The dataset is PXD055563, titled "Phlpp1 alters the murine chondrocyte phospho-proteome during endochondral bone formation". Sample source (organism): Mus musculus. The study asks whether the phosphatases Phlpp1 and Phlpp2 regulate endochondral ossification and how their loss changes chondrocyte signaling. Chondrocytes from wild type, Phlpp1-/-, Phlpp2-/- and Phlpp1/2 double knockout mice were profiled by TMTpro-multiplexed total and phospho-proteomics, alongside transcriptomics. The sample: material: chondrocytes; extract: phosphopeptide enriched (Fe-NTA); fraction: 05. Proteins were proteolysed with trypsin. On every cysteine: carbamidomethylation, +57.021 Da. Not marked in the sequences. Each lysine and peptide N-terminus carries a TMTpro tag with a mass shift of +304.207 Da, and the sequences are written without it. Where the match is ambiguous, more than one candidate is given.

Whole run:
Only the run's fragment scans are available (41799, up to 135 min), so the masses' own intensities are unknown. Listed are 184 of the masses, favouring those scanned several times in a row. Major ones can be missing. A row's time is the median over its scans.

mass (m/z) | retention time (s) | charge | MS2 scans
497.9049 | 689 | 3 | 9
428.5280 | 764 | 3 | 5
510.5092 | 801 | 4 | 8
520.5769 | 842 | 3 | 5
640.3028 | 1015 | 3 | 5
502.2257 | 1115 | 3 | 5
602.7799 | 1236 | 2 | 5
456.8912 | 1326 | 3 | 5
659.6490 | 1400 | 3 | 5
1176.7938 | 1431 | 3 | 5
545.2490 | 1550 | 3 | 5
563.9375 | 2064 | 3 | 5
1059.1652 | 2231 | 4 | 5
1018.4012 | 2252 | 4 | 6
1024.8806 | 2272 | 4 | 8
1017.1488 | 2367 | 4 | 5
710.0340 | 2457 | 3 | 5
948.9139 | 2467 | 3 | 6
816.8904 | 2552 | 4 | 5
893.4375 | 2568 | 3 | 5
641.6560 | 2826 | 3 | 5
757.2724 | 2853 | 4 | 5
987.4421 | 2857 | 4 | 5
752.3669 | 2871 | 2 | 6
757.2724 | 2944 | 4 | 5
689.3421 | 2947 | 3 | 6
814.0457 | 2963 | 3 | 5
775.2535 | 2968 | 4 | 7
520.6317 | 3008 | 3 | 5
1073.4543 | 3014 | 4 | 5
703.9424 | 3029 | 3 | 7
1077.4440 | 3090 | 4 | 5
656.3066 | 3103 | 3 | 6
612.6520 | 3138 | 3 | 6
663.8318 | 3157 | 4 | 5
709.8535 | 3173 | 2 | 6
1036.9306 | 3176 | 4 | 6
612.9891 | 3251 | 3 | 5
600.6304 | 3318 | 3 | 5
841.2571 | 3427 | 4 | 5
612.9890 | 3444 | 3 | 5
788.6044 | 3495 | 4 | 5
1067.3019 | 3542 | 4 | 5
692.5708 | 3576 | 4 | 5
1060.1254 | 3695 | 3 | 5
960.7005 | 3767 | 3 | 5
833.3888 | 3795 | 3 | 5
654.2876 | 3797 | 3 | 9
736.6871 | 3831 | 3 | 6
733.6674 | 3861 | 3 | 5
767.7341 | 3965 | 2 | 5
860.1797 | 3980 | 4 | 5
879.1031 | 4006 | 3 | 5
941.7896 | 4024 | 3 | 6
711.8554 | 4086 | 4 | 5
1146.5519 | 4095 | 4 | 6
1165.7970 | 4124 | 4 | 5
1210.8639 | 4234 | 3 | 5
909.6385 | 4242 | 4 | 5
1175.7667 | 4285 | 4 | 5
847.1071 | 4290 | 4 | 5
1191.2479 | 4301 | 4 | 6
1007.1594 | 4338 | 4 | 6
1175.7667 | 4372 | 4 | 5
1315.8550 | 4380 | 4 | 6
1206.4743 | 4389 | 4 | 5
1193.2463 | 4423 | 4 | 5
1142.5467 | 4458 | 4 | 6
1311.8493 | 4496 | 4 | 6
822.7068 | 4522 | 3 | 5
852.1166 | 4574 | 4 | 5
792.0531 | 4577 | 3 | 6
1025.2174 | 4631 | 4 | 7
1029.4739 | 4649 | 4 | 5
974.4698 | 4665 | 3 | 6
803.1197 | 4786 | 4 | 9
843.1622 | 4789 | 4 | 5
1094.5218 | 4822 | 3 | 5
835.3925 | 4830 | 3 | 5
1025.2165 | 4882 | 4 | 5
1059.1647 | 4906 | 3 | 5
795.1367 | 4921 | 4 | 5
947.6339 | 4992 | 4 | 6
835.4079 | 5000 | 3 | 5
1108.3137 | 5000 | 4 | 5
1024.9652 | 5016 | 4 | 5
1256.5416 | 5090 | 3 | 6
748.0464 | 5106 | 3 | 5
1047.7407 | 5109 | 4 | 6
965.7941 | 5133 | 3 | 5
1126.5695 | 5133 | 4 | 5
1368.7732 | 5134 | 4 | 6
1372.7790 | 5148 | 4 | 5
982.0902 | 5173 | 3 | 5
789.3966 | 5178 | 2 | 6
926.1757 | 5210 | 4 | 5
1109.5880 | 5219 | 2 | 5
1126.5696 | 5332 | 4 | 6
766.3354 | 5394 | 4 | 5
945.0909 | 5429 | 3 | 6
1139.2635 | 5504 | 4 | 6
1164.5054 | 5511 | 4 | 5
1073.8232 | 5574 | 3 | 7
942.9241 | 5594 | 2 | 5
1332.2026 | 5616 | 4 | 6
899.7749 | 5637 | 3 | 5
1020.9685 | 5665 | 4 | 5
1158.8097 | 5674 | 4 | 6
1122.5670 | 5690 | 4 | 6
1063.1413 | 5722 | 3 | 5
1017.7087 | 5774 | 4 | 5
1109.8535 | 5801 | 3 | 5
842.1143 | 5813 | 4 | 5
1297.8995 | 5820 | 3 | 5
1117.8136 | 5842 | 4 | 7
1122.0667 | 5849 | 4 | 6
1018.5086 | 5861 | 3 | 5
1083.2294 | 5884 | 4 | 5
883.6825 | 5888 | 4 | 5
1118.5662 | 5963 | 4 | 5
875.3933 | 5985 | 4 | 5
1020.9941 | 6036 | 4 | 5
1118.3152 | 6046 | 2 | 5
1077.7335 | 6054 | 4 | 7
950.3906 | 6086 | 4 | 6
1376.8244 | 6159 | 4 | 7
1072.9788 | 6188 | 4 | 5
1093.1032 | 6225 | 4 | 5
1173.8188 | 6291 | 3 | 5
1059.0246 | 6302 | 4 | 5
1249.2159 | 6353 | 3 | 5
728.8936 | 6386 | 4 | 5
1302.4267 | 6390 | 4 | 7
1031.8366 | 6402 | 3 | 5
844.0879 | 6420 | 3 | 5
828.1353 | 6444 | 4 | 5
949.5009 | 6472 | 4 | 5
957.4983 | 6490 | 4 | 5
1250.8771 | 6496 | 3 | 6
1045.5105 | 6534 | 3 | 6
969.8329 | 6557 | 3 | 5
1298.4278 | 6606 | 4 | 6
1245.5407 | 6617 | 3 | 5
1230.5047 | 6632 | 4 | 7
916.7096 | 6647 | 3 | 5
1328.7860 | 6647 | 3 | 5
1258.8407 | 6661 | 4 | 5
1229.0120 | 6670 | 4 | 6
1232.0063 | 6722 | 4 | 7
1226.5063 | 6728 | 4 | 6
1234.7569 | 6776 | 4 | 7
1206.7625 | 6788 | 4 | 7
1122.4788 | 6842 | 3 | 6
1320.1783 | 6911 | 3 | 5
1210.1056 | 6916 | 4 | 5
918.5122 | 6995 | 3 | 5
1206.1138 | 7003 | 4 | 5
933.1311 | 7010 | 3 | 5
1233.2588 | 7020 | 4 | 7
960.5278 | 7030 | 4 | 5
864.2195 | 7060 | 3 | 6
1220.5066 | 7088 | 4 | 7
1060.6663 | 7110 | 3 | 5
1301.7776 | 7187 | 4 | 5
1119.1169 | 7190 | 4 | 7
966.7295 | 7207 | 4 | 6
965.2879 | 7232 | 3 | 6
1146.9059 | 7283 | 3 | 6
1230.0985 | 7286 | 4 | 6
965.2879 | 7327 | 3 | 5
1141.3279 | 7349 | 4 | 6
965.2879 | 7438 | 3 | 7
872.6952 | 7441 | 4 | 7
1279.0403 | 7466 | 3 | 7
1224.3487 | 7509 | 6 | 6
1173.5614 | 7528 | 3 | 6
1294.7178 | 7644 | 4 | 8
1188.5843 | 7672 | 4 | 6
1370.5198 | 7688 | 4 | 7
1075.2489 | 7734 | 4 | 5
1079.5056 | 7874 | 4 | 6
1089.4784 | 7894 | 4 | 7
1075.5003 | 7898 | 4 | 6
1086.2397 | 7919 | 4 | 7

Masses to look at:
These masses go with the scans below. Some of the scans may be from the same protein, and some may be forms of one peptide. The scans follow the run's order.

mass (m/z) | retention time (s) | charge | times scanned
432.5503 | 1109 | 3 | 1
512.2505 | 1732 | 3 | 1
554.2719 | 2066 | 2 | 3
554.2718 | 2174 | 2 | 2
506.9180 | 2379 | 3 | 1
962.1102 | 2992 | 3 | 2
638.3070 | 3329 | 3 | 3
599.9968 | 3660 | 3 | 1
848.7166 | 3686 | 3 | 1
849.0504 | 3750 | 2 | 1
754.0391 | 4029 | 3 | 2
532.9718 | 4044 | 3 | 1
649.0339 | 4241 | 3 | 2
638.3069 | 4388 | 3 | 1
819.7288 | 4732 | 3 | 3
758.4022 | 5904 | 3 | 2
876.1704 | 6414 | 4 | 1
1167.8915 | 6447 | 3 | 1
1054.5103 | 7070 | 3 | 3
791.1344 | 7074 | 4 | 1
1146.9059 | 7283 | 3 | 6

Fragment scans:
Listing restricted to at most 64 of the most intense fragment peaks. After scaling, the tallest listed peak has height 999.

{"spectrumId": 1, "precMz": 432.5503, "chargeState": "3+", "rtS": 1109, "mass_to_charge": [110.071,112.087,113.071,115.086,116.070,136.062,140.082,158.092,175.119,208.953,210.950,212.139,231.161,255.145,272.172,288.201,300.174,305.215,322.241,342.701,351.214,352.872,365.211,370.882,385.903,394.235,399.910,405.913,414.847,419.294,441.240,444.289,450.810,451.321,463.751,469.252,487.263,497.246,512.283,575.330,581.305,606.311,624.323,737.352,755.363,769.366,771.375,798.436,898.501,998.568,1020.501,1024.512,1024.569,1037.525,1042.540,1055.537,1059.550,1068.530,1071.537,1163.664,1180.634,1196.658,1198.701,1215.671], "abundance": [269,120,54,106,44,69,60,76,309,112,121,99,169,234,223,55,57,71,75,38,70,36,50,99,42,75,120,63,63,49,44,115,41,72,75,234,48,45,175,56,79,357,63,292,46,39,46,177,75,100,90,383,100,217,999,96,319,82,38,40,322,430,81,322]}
Proposed peptide: RMHS(+79.97)QPR - high
Interpreted peaks: 110.071 (immonium H), 112.087 (immonium R-NH3), 158.092 (y1-NH3), 175.119 (y1), 231.161 (b1++), 255.145 (y2-NH3), 272.172 (y2), 305.215 (cleaved tag), 365.211 (b3++), 463.751 (b5-H3PO4++), 469.252 (y4-H3PO4), 512.283 (b6-H3PO4++), 575.330 (b2-NH3), 606.311 (y5-H3PO4), 737.352 (y6-H3PO4), 798.436 (b4-H3PO4)

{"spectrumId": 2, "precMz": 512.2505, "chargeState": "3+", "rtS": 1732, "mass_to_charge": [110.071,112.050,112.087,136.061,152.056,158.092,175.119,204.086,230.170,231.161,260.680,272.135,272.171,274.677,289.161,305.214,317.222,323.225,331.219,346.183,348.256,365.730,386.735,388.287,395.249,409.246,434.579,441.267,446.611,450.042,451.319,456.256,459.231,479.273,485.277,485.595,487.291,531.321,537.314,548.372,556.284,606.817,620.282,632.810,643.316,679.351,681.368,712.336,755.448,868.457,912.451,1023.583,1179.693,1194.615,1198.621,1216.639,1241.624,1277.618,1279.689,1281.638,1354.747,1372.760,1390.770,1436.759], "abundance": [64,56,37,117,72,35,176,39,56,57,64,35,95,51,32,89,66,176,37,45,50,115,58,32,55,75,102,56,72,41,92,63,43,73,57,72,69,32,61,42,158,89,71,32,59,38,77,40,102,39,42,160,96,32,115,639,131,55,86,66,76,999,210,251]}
Proposed peptide: RSIS(+79.97)SPSM(+15.99)NR - medium; else RSISS(+79.97)PSM(+15.99)NR - very low
Same sequence; the site is what is uncertain.
Interpreted peaks for the first candidate: 112.087 (immonium R-NH3), 158.092 (y1-NH3), 175.119 (y1), 231.161 (b1++), 272.135 (y2-NH3), 274.677 (b2++), 289.161 (y2), 305.214 (cleaved tag), 331.219 (b3++), 365.730 (b4-H3PO4++), 409.246 (b5-H3PO4++), 459.231 (y4-CH4SO), 531.321 (b2-NH3), 556.284 (y5-CH4SO), 620.282 (y5), 643.316 (y6-CH4SO)

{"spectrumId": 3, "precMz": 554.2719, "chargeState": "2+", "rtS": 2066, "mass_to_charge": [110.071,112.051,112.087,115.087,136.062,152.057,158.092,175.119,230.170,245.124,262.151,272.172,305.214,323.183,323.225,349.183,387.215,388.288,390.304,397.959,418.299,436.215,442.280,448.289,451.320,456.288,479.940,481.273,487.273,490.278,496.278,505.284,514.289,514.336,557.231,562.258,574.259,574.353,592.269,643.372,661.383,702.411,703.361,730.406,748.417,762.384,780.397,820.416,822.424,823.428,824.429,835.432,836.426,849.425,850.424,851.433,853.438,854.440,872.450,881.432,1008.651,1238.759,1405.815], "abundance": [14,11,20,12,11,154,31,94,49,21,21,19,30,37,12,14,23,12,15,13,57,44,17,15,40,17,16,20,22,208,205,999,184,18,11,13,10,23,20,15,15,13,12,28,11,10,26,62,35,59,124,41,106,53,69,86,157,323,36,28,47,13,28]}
Proposed peptide: LSS(+79.97)SSSR - medium; else LS(+79.97)SSSSR - very low
Same sequence; the site is what is uncertain.
Interpreted peaks for the first candidate: 112.087 (immonium R-NH3), 158.092 (y1-NH3), 175.119 (y1), 245.124 (y2-NH3), 262.151 (y2), 305.214 (cleaved tag), 349.183 (y3), 390.304 (a1), 418.299 (b1), 436.215 (y4), 505.284 (precursor-H3PO4++), 574.353 (b3-H3PO4), 592.269 (y6-H3PO4), 661.383 (b4-H3PO4), 748.417 (b5-H3PO4)

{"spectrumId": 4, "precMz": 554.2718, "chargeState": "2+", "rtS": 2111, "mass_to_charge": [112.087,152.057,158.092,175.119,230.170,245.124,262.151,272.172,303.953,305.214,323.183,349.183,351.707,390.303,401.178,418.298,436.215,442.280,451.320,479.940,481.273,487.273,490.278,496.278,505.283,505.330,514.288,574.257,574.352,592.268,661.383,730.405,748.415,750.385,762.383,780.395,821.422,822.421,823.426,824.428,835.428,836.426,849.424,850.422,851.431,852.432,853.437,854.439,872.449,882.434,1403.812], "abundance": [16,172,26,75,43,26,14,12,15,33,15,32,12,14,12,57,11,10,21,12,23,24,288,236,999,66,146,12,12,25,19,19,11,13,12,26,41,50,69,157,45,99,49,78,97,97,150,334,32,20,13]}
Proposed peptide: LSS(+79.97)SSSR - fairly high
Interpreted peaks: 112.087 (immonium R-NH3), 158.092 (y1-NH3), 175.119 (y1), 245.124 (y2-NH3), 262.151 (y2), 305.214 (cleaved tag), 349.183 (y3), 390.303 (a1), 418.298 (b1), 436.215 (y4), 505.283 (precursor-H3PO4++), 505.330 (b2), 574.352 (b3-H3PO4), 592.268 (y6-H3PO4), 661.383 (b4-H3PO4), 748.415 (b5-H3PO4)

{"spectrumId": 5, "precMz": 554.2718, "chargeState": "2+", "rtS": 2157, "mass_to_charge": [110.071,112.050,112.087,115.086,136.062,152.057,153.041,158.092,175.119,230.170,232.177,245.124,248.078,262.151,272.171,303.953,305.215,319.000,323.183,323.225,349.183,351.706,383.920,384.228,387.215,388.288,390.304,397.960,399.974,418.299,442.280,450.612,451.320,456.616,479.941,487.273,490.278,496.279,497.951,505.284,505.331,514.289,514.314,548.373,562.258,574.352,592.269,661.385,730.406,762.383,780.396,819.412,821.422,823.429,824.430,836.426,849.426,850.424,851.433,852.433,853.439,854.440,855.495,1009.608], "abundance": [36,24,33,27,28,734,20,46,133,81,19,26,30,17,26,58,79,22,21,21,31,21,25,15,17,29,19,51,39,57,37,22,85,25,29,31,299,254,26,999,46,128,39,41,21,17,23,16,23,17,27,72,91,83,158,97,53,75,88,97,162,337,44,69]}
Same precursor as scan 4. Shared peaks include that scan's b1, b2, y1, y2 and y3.
Proposed peptide: LSS(+79.97)SSSR - medium; else LSSS(+79.97)SSR - very low
Same sequence; the site is what is uncertain.
Interpreted peaks for the first candidate: 112.087 (immonium R-NH3), 158.092 (y1-NH3), 175.119 (y1), 245.124 (y2-NH3), 262.151 (y2), 305.215 (cleaved tag), 349.183 (y3), 390.304 (a1), 418.299 (b1), 505.284 (precursor-H3PO4++), 505.331 (b2), 574.352 (b3-H3PO4), 592.269 (y6-H3PO4), 661.385 (b4-H3PO4)

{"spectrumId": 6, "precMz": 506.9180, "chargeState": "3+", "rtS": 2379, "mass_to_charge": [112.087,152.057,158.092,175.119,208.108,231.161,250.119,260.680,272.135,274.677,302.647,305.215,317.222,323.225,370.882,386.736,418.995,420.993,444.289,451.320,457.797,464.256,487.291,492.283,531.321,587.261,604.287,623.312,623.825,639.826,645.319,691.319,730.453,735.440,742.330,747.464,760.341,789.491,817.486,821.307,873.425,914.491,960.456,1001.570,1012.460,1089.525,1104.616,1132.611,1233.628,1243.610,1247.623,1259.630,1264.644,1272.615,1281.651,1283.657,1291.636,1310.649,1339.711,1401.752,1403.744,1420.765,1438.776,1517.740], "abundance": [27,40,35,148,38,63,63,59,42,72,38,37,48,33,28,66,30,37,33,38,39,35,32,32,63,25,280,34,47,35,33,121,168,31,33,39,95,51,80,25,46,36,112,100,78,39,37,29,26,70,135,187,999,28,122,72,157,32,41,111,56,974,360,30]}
Proposed peptide: RSIS(+79.97)SPSMNR - high
Interpreted peaks: 112.087 (immonium R-NH3), 158.092 (y1-NH3), 175.119 (y1), 231.161 (b1++), 272.135 (y2-NH3), 274.677 (b2++), 302.647 (y5++), 305.215 (cleaved tag), 531.321 (b2-NH3), 587.261 (y5-NH3), 604.287 (y5), 623.825 (b9-H3PO4++), 691.319 (y6), 730.453 (b4-H3PO4), 760.341 (y7-H3PO4), 817.486 (b5-H3PO4), 873.425 (y8-H3PO4), 960.456 (y9-H3PO4), 1001.570 (b7-H3PO4), 1132.611 (b8-H3PO4)

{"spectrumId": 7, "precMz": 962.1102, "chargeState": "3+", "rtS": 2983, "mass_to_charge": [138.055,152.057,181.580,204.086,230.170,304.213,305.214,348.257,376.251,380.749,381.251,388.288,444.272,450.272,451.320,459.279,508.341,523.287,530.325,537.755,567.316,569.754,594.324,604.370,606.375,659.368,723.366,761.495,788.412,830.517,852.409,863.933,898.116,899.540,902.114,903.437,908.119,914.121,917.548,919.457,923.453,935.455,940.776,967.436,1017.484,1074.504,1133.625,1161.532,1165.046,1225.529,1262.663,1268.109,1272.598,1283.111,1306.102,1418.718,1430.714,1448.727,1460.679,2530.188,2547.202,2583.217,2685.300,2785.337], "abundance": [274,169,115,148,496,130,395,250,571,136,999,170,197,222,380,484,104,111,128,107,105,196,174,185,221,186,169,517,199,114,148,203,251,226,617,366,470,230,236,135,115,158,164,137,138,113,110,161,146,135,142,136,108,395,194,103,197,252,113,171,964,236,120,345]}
Proposed peptide: AM(+15.99)AEEDNGSIGEETDSS(+79.97)PGRK - fairly high
Interpreted peaks: 304.213 (y2++), 305.214 (cleaved tag), 348.257 (a1), 376.251 (b1), 381.251 (y4++), 451.320 (y1), 459.279 (y6-H3PO4++), 523.287 (b2), 530.325 (b3-CH4SO), 567.316 (y8-H3PO4++), 594.324 (b3), 659.368 (b4-CH4SO), 723.366 (b4), 761.495 (y4), 788.412 (b5-CH4SO), 830.517 (y5-H3PO4), 852.409 (b5), 903.437 (b6-CH4SO), 917.548 (y6-H3PO4), 940.776 (precursor-CH4SO+++), 967.436 (b6), 1017.484 (b7-CH4SO), 1074.504 (b8-CH4SO), 1133.625 (y8-H3PO4), 1161.532 (b9-CH4SO), 1225.529 (b9), 1262.663 (y9-H3PO4), 1448.727 (y11-H3PO4), 1460.679 (b12-CH4SO)

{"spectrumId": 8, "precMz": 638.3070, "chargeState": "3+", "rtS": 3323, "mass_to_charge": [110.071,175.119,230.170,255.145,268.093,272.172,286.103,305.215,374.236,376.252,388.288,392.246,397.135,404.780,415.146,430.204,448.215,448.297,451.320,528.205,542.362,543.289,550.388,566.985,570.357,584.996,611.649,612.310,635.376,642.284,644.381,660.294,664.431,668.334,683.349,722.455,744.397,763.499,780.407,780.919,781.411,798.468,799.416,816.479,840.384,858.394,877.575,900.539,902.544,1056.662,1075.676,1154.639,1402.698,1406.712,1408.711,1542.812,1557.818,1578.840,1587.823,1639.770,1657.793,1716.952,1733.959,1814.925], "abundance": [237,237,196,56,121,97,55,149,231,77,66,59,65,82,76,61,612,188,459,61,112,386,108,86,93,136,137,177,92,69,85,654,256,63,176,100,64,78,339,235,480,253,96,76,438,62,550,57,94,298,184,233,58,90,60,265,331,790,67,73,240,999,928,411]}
Proposed peptide: AKS(+79.97)PT(+79.97)PDGSER - high
Interpreted peaks: 175.119 (y1), 305.215 (cleaved tag), 376.252 (b1), 404.780 (b2++), 430.204 (y4-H2O), 448.215 (y4), 642.284 (y6-H2O), 660.294 (y6), 840.384 (y8-H3PO4), 877.575 (b3-H3PO4)

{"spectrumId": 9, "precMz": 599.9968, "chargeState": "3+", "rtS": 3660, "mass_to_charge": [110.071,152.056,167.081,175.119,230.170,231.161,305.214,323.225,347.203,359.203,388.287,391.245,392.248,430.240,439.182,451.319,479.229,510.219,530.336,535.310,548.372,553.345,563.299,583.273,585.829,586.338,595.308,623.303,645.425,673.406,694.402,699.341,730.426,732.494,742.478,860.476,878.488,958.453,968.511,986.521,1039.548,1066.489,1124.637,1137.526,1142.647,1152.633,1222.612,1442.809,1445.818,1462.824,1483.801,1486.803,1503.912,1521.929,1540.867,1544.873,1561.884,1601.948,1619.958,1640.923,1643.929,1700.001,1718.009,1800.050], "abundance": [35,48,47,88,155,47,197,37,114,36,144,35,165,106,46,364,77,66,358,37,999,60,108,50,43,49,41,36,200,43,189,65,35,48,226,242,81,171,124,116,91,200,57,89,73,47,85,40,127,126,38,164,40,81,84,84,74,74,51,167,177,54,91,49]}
Proposed peptide: RS(+79.97)PPEDAIPK - high
Interpreted peaks: 231.161 (b1++), 305.214 (cleaved tag), 439.182 (int. PPED), 451.319 (y1), 510.219 (int. PPEDA), 530.336 (b2-H3PO4), 548.372 (y2), 623.303 (int. PPEDAI), 732.494 (y4), 968.511 (b6-H3PO4), 1039.548 (b7-H3PO4), 1066.489 (b6), 1137.526 (b7), 1152.633 (b8-H3PO4)

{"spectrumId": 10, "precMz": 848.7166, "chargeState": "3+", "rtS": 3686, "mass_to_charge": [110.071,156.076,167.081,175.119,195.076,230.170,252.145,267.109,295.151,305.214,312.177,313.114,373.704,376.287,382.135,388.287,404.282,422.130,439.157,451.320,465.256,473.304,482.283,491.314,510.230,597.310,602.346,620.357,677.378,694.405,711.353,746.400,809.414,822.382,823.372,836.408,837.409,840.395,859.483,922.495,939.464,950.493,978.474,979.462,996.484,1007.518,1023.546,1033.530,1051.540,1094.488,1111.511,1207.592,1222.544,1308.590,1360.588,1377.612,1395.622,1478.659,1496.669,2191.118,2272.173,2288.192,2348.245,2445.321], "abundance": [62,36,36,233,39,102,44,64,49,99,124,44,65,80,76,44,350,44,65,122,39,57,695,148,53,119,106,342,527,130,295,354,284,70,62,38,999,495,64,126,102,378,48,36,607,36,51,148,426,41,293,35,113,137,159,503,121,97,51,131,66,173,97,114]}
Proposed peptide: VSEGCLTSS(+79.97)QDGVENDGLHR - fairly high
Interpreted peaks: 110.071 (immonium H), 175.119 (y1), 295.151 (y2-NH3), 305.214 (cleaved tag), 312.177 (y2), 376.287 (a1), 404.282 (b1), 465.256 (y4-NH3), 473.304 (b2-H2O), 482.283 (y4), 491.314 (b2), 597.310 (y5), 602.346 (b3-H2O), 620.357 (b3), 677.378 (b4), 711.353 (y6), 809.414 (a5), 822.382 (y7-H2O), 823.372 (y7-NH3), 837.409 (b5), 840.395 (y7), 922.495 (a6), 939.464 (y8), 950.493 (b6), 978.474 (y9-H2O), 979.462 (y9-NH3), 996.484 (y9), 1023.546 (a7), 1033.530 (b7-H2O), 1051.540 (b7), 1094.488 (y10-NH3), 1111.511 (y10), 1207.592 (b9-H3PO4), 1222.544 (y11-NH3), 1308.590 (y12-H3PO4), 1395.622 (y13-H3PO4), 1496.669 (y14-H3PO4)

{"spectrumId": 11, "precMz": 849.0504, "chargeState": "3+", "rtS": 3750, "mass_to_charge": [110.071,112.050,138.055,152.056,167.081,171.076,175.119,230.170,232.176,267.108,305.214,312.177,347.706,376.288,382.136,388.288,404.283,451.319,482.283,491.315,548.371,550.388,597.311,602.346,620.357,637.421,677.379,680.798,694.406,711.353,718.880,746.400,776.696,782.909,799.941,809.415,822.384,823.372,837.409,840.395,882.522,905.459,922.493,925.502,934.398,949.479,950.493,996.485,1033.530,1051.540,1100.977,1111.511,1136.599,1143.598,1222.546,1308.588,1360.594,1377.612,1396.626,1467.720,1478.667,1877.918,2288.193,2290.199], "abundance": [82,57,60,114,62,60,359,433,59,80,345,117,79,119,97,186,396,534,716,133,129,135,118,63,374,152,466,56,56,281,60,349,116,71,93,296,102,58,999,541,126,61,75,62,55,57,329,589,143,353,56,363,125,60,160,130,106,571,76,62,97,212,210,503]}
Proposed peptide: VSEGCLTSS(+79.97)QDGVENDGLHR as its M+1 isotope - fairly high
Interpreted peaks: 110.071 (immonium H), 175.119 (y1), 305.214 (cleaved tag), 312.177 (y2), 376.288 (a1), 404.283 (b1), 482.283 (y4), 491.315 (b2), 597.311 (y5), 602.346 (b3-H2O), 620.357 (b3), 677.379 (b4), 711.353 (y6), 809.415 (a5), 822.384 (y7-H2O), 823.372 (y7-NH3), 837.409 (b5), 840.395 (y7), 922.493 (a6), 950.493 (b6), 996.485 (y9), 1033.530 (b7-H2O), 1051.540 (b7), 1111.511 (y10), 1222.546 (y11-NH3), 1308.588 (y12-H3PO4)

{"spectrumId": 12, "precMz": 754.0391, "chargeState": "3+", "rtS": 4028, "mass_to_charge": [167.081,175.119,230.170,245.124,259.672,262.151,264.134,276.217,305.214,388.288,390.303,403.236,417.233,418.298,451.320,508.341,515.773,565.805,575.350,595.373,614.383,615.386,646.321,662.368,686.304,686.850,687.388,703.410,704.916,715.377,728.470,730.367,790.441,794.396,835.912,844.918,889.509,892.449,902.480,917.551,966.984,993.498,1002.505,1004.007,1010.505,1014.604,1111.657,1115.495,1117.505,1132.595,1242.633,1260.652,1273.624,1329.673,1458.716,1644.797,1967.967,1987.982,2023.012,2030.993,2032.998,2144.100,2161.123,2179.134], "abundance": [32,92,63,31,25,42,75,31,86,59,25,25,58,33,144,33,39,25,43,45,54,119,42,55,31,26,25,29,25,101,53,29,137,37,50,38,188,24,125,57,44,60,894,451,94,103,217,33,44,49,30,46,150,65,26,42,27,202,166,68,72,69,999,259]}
Proposed peptide: GRWES(+79.97)QQDVSQTLVSR - high
Interpreted peaks: 175.119 (y1), 245.124 (y2-NH3), 259.672 (b2++), 262.151 (y2), 305.214 (cleaved tag), 417.233 (b4++), 515.773 (b6-H3PO4++), 575.350 (y5), 686.304 (b8++), 686.850 (b9-H3PO4++), 687.388 (b3-NH3), 703.410 (y6), 730.367 (b10-H3PO4++), 790.441 (y7), 794.396 (b11-H3PO4++), 844.918 (b12-H3PO4++), 889.509 (y8), 902.480 (b5-H3PO4), 1132.595 (y10), 1242.633 (y11-H2O), 1260.652 (y11), 1273.624 (b8-H3PO4), 1329.673 (y12-H3PO4), 1458.716 (y13-H3PO4), 1644.797 (y14-H3PO4)

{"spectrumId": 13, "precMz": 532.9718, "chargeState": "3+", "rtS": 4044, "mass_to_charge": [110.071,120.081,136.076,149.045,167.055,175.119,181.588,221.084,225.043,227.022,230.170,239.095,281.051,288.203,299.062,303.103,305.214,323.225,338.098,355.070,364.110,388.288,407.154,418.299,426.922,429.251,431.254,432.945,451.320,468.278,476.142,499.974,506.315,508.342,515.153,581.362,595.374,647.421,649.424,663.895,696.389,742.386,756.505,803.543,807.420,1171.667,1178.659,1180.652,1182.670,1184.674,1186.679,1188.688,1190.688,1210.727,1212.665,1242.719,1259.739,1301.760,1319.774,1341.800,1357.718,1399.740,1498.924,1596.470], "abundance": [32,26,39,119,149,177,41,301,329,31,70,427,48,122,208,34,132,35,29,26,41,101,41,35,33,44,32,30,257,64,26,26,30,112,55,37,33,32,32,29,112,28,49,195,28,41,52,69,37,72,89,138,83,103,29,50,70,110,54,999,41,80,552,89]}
Proposed peptide: YIDKT(+79.97)IR - fairly high
Interpreted peaks: 136.076 (immonium Y), 175.119 (y1), 288.203 (y2), 305.214 (cleaved tag), 468.278 (b1), 581.362 (b2), 696.389 (b3), 803.543 (y4-H3PO4)

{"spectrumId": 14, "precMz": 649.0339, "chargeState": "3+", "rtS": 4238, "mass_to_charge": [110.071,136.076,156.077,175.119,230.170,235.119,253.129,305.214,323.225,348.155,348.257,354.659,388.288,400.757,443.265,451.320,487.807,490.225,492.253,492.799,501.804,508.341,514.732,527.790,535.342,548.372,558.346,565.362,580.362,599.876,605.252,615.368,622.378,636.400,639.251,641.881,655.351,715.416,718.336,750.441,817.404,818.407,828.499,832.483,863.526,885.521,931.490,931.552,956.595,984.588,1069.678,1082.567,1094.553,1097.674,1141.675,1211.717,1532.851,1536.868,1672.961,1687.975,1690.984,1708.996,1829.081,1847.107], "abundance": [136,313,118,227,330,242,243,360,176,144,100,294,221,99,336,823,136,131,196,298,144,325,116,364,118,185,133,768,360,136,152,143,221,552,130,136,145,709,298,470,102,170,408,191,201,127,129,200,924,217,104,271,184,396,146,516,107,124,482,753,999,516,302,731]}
Proposed peptide: RANS(+79.97)LGVLNAGGK - high
Interpreted peaks: 305.214 (cleaved tag), 443.265 (b6-H3PO4++), 451.320 (y1), 492.253 (b6++), 492.799 (b7-H3PO4++), 508.341 (y2), 558.346 (y9-NH3++), 565.362 (y3), 636.400 (y4), 641.881 (b10-H3PO4++), 655.351 (b9++), 715.416 (b4-H3PO4), 750.441 (y5), 828.499 (b5-H3PO4), 863.526 (y6), 885.521 (b6-H3PO4), 984.588 (b7-H3PO4), 1082.567 (b7), 1097.674 (b8-H3PO4), 1211.717 (b9-H3PO4)

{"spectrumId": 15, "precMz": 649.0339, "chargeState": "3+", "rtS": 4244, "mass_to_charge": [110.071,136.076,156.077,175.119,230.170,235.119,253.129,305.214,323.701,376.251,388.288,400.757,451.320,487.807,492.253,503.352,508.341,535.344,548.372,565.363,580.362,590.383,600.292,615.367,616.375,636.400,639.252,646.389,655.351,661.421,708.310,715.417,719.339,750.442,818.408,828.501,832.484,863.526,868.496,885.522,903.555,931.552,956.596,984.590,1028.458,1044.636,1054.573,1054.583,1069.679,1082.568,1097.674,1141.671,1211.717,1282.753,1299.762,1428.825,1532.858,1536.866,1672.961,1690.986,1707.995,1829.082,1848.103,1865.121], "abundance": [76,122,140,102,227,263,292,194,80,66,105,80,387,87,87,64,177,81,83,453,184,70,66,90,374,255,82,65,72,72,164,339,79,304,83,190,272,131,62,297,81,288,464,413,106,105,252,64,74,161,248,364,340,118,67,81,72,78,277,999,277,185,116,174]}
The same precursor as scan 14 and at about the same time. Recurring here: that scan's b7, b9++, y1, y2, y3, y4, y5 and y6.
Proposed peptide: RANS(+79.97)LGVLNAGGK - high
Interpreted peaks: 305.214 (cleaved tag), 323.701 (b3++), 451.320 (y1), 492.253 (b6++), 508.341 (y2), 565.363 (y3), 616.375 (precursor-H3PO4+++), 636.400 (y4), 646.389 (b3), 655.351 (b9++), 715.417 (b4-H3PO4), 750.442 (y5), 828.501 (b5-H3PO4), 863.526 (y6), 885.522 (b6-H3PO4), 984.590 (b7-H3PO4), 1054.573 (a7), 1082.568 (b7), 1097.674 (b8-H3PO4), 1211.717 (b9-H3PO4), 1282.753 (b10-H3PO4)

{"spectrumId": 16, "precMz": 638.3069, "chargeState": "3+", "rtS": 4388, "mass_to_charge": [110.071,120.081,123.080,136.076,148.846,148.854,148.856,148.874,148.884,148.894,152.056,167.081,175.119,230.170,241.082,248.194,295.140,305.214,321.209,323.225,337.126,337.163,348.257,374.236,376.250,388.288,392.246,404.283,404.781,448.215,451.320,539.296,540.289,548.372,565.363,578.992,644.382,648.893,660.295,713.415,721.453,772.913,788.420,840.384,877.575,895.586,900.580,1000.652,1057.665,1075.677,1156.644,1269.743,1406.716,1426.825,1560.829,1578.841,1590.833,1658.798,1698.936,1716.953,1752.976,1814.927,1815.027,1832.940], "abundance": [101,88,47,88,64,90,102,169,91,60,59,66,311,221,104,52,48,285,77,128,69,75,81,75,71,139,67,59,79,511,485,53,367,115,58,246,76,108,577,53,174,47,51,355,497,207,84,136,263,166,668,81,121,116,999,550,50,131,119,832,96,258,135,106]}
Same precursor as scan 8, but 18 min later. Shared peaks include scan 8's b1, b2++, y1, y4 and y6.
Proposed peptide: AKS(+79.97)PT(+79.97)PDGSER - high
Interpreted peaks: 175.119 (y1), 305.214 (cleaved tag), 348.257 (a1), 376.250 (b1), 404.781 (b2++), 448.215 (y4), 660.295 (y6), 840.384 (y8-H3PO4), 877.575 (b3-H3PO4)

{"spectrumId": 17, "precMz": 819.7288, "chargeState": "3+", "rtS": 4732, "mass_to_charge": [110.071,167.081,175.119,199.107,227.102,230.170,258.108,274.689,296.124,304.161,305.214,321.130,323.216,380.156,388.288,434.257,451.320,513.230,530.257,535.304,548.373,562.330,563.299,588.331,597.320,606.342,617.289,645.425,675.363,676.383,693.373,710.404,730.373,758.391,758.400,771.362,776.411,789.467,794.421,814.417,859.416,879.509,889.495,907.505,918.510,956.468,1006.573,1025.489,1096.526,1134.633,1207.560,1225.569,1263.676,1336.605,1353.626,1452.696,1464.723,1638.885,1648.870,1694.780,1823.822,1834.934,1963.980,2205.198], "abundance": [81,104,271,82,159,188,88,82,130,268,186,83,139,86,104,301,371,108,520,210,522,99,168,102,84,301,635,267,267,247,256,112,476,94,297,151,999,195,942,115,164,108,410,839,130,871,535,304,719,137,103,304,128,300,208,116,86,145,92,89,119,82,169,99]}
Proposed peptide: ETASTLVQEAS(+79.97)PELSPEER - high
Interpreted peaks: 175.119 (y1), 199.107 (int. PE-CO), 227.102 (int. PE), 258.108 (int. QE), 304.161 (y2), 305.214 (cleaved tag), 434.257 (b1), 513.230 (y4-NH3), 530.257 (y4), 535.304 (b2), 588.331 (b3-H2O), 606.342 (b3), 617.289 (y5), 675.363 (b4-H2O), 693.373 (b4), 730.373 (y6), 776.411 (b5-H2O), 794.421 (b5), 859.416 (y7), 879.509 (a6), 889.495 (b6-H2O), 907.505 (b6), 956.468 (y8), 1006.573 (b7), 1025.489 (y9-H3PO4), 1096.526 (y10-H3PO4), 1134.633 (b8), 1225.569 (y11-H3PO4), 1263.676 (b9), 1353.626 (y12-H3PO4), 1452.696 (y13-H3PO4)

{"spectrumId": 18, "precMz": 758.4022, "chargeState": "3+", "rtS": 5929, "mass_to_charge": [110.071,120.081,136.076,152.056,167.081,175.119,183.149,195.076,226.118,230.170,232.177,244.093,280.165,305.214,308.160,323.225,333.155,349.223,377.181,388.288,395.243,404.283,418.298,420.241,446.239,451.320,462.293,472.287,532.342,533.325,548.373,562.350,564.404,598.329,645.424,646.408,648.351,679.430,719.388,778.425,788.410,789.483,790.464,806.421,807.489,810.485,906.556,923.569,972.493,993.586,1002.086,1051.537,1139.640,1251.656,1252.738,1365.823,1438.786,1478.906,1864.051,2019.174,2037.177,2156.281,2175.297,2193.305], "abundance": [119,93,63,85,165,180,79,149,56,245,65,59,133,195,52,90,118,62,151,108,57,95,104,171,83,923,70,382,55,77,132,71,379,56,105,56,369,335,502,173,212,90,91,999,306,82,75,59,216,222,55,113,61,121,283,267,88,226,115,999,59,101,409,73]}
Proposed peptide: DIDASPS(+79.97)PLSVQDLK - high
Interpreted peaks: 244.093 (int. QD), 305.214 (cleaved tag), 395.243 (y4-H2O++), 420.241 (b1), 451.320 (y1), 533.325 (b2), 564.404 (y2), 648.351 (b3), 679.430 (y3), 719.388 (b4), 778.425 (a5), 788.410 (b5-H2O), 789.483 (y4-H2O), 790.464 (y4-NH3), 806.421 (b5), 807.489 (y4), 906.556 (y5), 972.493 (b7-H3PO4), 993.586 (y6)

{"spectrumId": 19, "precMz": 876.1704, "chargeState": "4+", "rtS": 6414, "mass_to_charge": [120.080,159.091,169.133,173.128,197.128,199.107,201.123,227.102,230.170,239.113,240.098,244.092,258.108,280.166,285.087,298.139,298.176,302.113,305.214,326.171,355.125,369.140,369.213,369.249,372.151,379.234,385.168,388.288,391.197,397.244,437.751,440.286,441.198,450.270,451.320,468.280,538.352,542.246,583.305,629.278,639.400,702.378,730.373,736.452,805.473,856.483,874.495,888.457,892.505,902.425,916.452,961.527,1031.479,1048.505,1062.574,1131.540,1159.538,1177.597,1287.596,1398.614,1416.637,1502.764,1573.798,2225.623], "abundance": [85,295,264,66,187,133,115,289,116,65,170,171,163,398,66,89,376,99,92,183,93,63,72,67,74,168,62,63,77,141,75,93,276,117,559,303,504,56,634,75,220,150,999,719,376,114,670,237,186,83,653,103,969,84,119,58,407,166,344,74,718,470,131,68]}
Proposed peptide: YDFWDQQEPVTVAPEVDTSSS(+79.97)PTSK - fairly high
Interpreted peaks: 120.080 (immonium F), 159.091 (immonium W), 169.133 (int. PV-CO), 173.128 (int. VT-CO), 197.128 (int. PV), 199.107 (int. PT), 201.123 (int. VT), 227.102 (int. EP), 240.098 (int. QE-H2O), 244.092 (int. DQ), 258.108 (int. QE), 280.166 (int. PVT-H2O), 298.139 (int. APE), 298.176 (int. PVT), 302.113 (int. WD), 305.214 (cleaved tag), 326.171 (int. EPV), 369.213 (int. TVAP), 372.151 (int. DQQ), 397.244 (int. PVTV), 440.286 (a1), 441.198 (int. PEVD), 451.320 (y1), 468.280 (b1), 538.352 (y2), 542.246 (int. PEVDT), 583.305 (b2), 629.278 (int. PEVDTS), 639.400 (y3), 702.378 (a3), 730.373 (b3), 736.452 (y4), 805.473 (y5-H3PO4), 888.457 (a4), 892.505 (y6-H3PO4), 916.452 (b4), 1031.479 (b5), 1131.540 (a6), 1159.538 (b6), 1287.596 (b7), 1416.637 (b8)

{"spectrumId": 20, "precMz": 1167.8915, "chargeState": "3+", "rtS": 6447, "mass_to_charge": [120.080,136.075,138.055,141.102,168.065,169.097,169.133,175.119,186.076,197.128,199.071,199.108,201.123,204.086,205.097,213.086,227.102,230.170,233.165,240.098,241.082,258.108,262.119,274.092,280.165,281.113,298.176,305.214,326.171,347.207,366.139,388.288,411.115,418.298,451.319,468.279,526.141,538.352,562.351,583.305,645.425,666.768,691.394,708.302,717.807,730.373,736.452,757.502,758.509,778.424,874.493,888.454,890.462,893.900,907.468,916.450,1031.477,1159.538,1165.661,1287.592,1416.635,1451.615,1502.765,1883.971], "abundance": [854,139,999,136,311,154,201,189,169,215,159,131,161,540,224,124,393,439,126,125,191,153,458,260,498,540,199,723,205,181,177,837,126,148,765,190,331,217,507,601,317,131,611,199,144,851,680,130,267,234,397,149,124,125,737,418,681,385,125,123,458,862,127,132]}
The same neutral mass as scan 19, at another charge. The peaks in common include that scan's b4, b5, b6, b7, b8, y1, y2 and y4.
Proposed peptide: YDFWDQQEPVTVAPEVDTSSS(+79.97)PTSK - medium; else YDFWDQQEPVTVAPEVDTSS(+79.97)SPTSK - very low; else YDFWDQQEPVTVAPEVDTS(+79.97)SSPTSK - very low; else YDFWDQQEPVTVAPEVDT(+79.97)SSSPTSK - very low
Same sequence; the site is what is uncertain.
Interpreted peaks for the first candidate: 120.080 (immonium F), 136.075 (immonium Y), 280.165 (int. PVT-H2O), 298.176 (int. PVT), 305.214 (cleaved tag), 326.171 (int. EPV), 451.319 (y1), 468.279 (b1), 538.352 (y2), 583.305 (b2), 730.373 (b3), 736.452 (y4), 888.454 (a4), 916.450 (b4), 1031.477 (b5), 1159.538 (b6), 1287.592 (b7), 1416.635 (b8)

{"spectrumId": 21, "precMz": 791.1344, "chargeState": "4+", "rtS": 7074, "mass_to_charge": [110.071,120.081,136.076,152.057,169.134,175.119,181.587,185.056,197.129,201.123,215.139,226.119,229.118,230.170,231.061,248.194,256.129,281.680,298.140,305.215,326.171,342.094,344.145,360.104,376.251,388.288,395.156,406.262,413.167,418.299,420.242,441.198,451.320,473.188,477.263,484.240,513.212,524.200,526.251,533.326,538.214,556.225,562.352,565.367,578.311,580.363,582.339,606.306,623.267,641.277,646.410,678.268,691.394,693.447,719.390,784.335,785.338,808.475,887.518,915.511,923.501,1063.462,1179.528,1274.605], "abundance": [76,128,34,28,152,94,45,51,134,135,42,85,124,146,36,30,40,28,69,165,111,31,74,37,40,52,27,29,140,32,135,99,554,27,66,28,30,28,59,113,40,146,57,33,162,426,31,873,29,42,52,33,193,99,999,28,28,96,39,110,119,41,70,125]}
Proposed peptide: DGELPVEDDIDLS(+79.97)DVELDDLEK - high
Interpreted peaks: 169.134 (int. PV-CO), 197.129 (int. PV), 201.123 (int. VE-CO), 229.118 (int. VE), 231.061 (int. DD), 281.680 (y2-H2O++), 305.215 (cleaved tag), 326.171 (int. PVE), 342.094 (int. EDD-H2O), 344.145 (int. VED), 360.104 (int. EDD), 420.242 (b1), 441.198 (int. PVED), 451.320 (y1), 473.188 (int. EDDI), 477.263 (b2), 556.225 (int. PVEDD), 562.352 (y2-H2O), 578.311 (a3), 580.363 (y2), 606.306 (b3), 691.394 (a4), 693.447 (y3), 719.390 (b4), 808.475 (y4), 887.518 (a6), 915.511 (b6), 923.501 (y5), 1274.605 (b9)

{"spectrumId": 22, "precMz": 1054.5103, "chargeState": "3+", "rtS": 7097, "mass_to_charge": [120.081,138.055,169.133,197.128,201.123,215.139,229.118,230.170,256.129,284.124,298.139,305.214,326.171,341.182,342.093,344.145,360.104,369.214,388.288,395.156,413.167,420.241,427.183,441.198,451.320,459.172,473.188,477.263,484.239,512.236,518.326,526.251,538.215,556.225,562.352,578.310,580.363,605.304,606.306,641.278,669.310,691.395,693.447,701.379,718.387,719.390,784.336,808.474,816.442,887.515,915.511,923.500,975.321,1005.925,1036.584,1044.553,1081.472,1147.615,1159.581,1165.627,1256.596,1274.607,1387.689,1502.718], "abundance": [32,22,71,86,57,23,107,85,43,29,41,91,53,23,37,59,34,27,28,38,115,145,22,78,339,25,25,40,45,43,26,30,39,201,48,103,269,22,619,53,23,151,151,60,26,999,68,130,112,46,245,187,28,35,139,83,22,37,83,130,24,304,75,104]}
Same neutral mass as scan 21, at another charge and at about the same time. Recurring here: that scan's b4, b6, b9, y1, y2, y3, y4 and y5.
Proposed peptide: DGELPVEDDIDLS(+79.97)DVELDDLEK - high
Interpreted peaks: 169.133 (int. PV-CO), 197.128 (int. PV), 201.123 (int. VE-CO), 229.118 (int. VE), 305.214 (cleaved tag), 326.171 (int. PVE), 342.093 (int. EDD-H2O), 344.145 (int. VED), 360.104 (int. EDD), 420.241 (b1), 441.198 (int. PVED), 451.320 (y1), 459.172 (int. VEDD), 473.188 (int. EDDI), 477.263 (b2), 556.225 (int. PVEDD), 562.352 (y2-H2O), 578.310 (a3), 580.363 (y2), 606.306 (b3), 669.310 (int. PVEDDI), 691.395 (a4), 693.447 (y3), 701.379 (b4-H2O), 719.390 (b4), 808.474 (y4), 816.442 (b5), 887.515 (a6), 915.511 (b6), 923.500 (y5), 1036.584 (y6), 1044.553 (b7), 1147.615 (y7-H2O), 1159.581 (b8), 1165.627 (y7), 1256.596 (b9-H2O), 1274.607 (b9), 1387.689 (b10), 1502.718 (b11)

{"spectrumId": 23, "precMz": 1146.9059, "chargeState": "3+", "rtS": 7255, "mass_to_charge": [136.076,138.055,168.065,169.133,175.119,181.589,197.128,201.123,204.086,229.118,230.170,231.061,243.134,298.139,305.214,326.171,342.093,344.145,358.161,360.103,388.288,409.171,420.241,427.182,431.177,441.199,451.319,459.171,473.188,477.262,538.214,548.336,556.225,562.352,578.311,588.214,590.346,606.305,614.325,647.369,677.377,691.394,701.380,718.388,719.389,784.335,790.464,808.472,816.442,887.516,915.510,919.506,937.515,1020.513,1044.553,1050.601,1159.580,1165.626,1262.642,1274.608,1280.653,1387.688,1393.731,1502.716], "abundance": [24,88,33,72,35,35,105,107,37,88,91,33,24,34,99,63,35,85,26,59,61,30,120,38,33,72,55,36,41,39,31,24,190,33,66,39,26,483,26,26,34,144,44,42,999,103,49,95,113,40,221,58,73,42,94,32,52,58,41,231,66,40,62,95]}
Compared with scan 22, this peptide measures about 277.19 Da heavier. Recurring here: that scan's b4, b5, b6, b7, b8, b9, b10 and b11.
Proposed peptide: DGELPVEDDIDLSDVELDDLEKDEL - high
Interpreted peaks: 169.133 (int. PV-CO), 197.128 (int. PV), 201.123 (int. LS), 229.118 (int. VE), 231.061 (int. DD), 243.134 (y2-H2O), 305.214 (cleaved tag), 326.171 (int. PVE), 342.093 (int. EDD-H2O), 344.145 (int. VED), 358.161 (y3-H2O), 360.103 (int. EDD), 420.241 (b1), 431.177 (int. DLSD), 441.199 (int. PVED), 459.171 (int. VEDD), 473.188 (int. EDDI), 477.262 (b2), 548.336 (int. KD), 556.225 (int. PVEDD), 562.352 (int. EK), 578.311 (a3), 606.305 (b3), 677.377 (int. EKD), 691.394 (a4), 701.380 (b4-H2O), 719.389 (b4), 790.464 (y4-H2O), 808.472 (y4), 816.442 (b5), 887.516 (a6), 915.510 (b6), 919.506 (y5-H2O), 937.515 (y5), 1044.553 (b7), 1050.601 (y6), 1159.580 (b8), 1165.626 (y7), 1262.642 (y8-H2O), 1274.608 (b9), 1280.653 (y8), 1387.688 (b10), 1393.731 (y9), 1502.716 (b11)

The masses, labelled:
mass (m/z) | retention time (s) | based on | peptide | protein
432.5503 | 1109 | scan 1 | RMHS(+79.97)QPR | Ythdc1
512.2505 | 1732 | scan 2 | RSIS(+79.97)SPSM(+15.99)NR (site uncertain) | Kif13b
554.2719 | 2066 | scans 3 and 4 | LSS(+79.97)SSSR | Ythdc1 (or a close relative)
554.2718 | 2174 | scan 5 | LSS(+79.97)SSSR (site uncertain) | Ythdc1 (or a close relative)
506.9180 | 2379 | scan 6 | RSIS(+79.97)SPSMNR | Kif13b
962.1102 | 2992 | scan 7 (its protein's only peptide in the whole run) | AM(+15.99)AEEDNGSIGEETDSS(+79.97)PGRK | Stim1 (rests on one peptide)
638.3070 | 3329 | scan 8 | AKS(+79.97)PT(+79.97)PDGSER | Ythdc1
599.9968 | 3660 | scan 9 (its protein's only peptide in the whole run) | RS(+79.97)PPEDAIPK | Rcc1 (rests on one peptide)
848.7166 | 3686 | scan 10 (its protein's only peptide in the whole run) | VSEGCLTSS(+79.97)QDGVENDGLHR | Pus7 (rests on one peptide)
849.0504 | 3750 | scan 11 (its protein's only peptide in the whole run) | VSEGCLTSS(+79.97)QDGVENDGLHR as its M+1 isotope | Pus7 (rests on one peptide)
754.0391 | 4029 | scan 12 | GRWES(+79.97)QQDVSQTLVSR | Kif13b
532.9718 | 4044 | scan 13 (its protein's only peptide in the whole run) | YIDKT(+79.97)IR | Lsm7 (rests on one peptide)
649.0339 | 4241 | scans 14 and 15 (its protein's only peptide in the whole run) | RANS(+79.97)LGVLNAGGK | Klc1 (rests on one peptide)
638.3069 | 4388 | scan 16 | AKS(+79.97)PT(+79.97)PDGSER | Ythdc1
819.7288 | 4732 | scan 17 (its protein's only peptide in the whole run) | ETASTLVQEAS(+79.97)PELSPEER | Chlsn (rests on one peptide)
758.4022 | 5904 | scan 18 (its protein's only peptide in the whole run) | DIDASPS(+79.97)PLSVQDLK | Sugp1 (rests on one peptide)
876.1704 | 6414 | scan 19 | YDFWDQQEPVTVAPEVDTSSS(+79.97)PTSK | Kif13b
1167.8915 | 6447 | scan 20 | YDFWDQQEPVTVAPEVDTSSS(+79.97)PTSK (site uncertain) | Kif13b
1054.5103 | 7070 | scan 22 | DGELPVEDDIDLS(+79.97)DVELDDLEK | Pdia6
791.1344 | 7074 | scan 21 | DGELPVEDDIDLS(+79.97)DVELDDLEK | Pdia6
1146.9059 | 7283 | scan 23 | DGELPVEDDIDLSDVELDDLEKDEL | Pdia6

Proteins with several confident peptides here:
- Scans 1, 3, 4, 5, 8 and 16: 3 peptides of YTH domain-containing protein 1 (Ythdc1, E9Q5K9). These scans cover residues 117-123, 144-154 and 513-519 of its 736 residues. 1 of the peptides could also come from a close relative.
- Scans 2, 6, 12, 19 and 20: 3 peptides of Kinesin family member 13B (Kif13b, A0A286YCV9). These scans cover residues 892-916, 1377-1386 and 1405-1420 of its 1847 residues.
- Scans 21, 22 and 23: 2 peptides of Protein disulfide-isomerase A6 (Pdia6, Q922R8). These scans cover residues 416-440 of its 440 residues.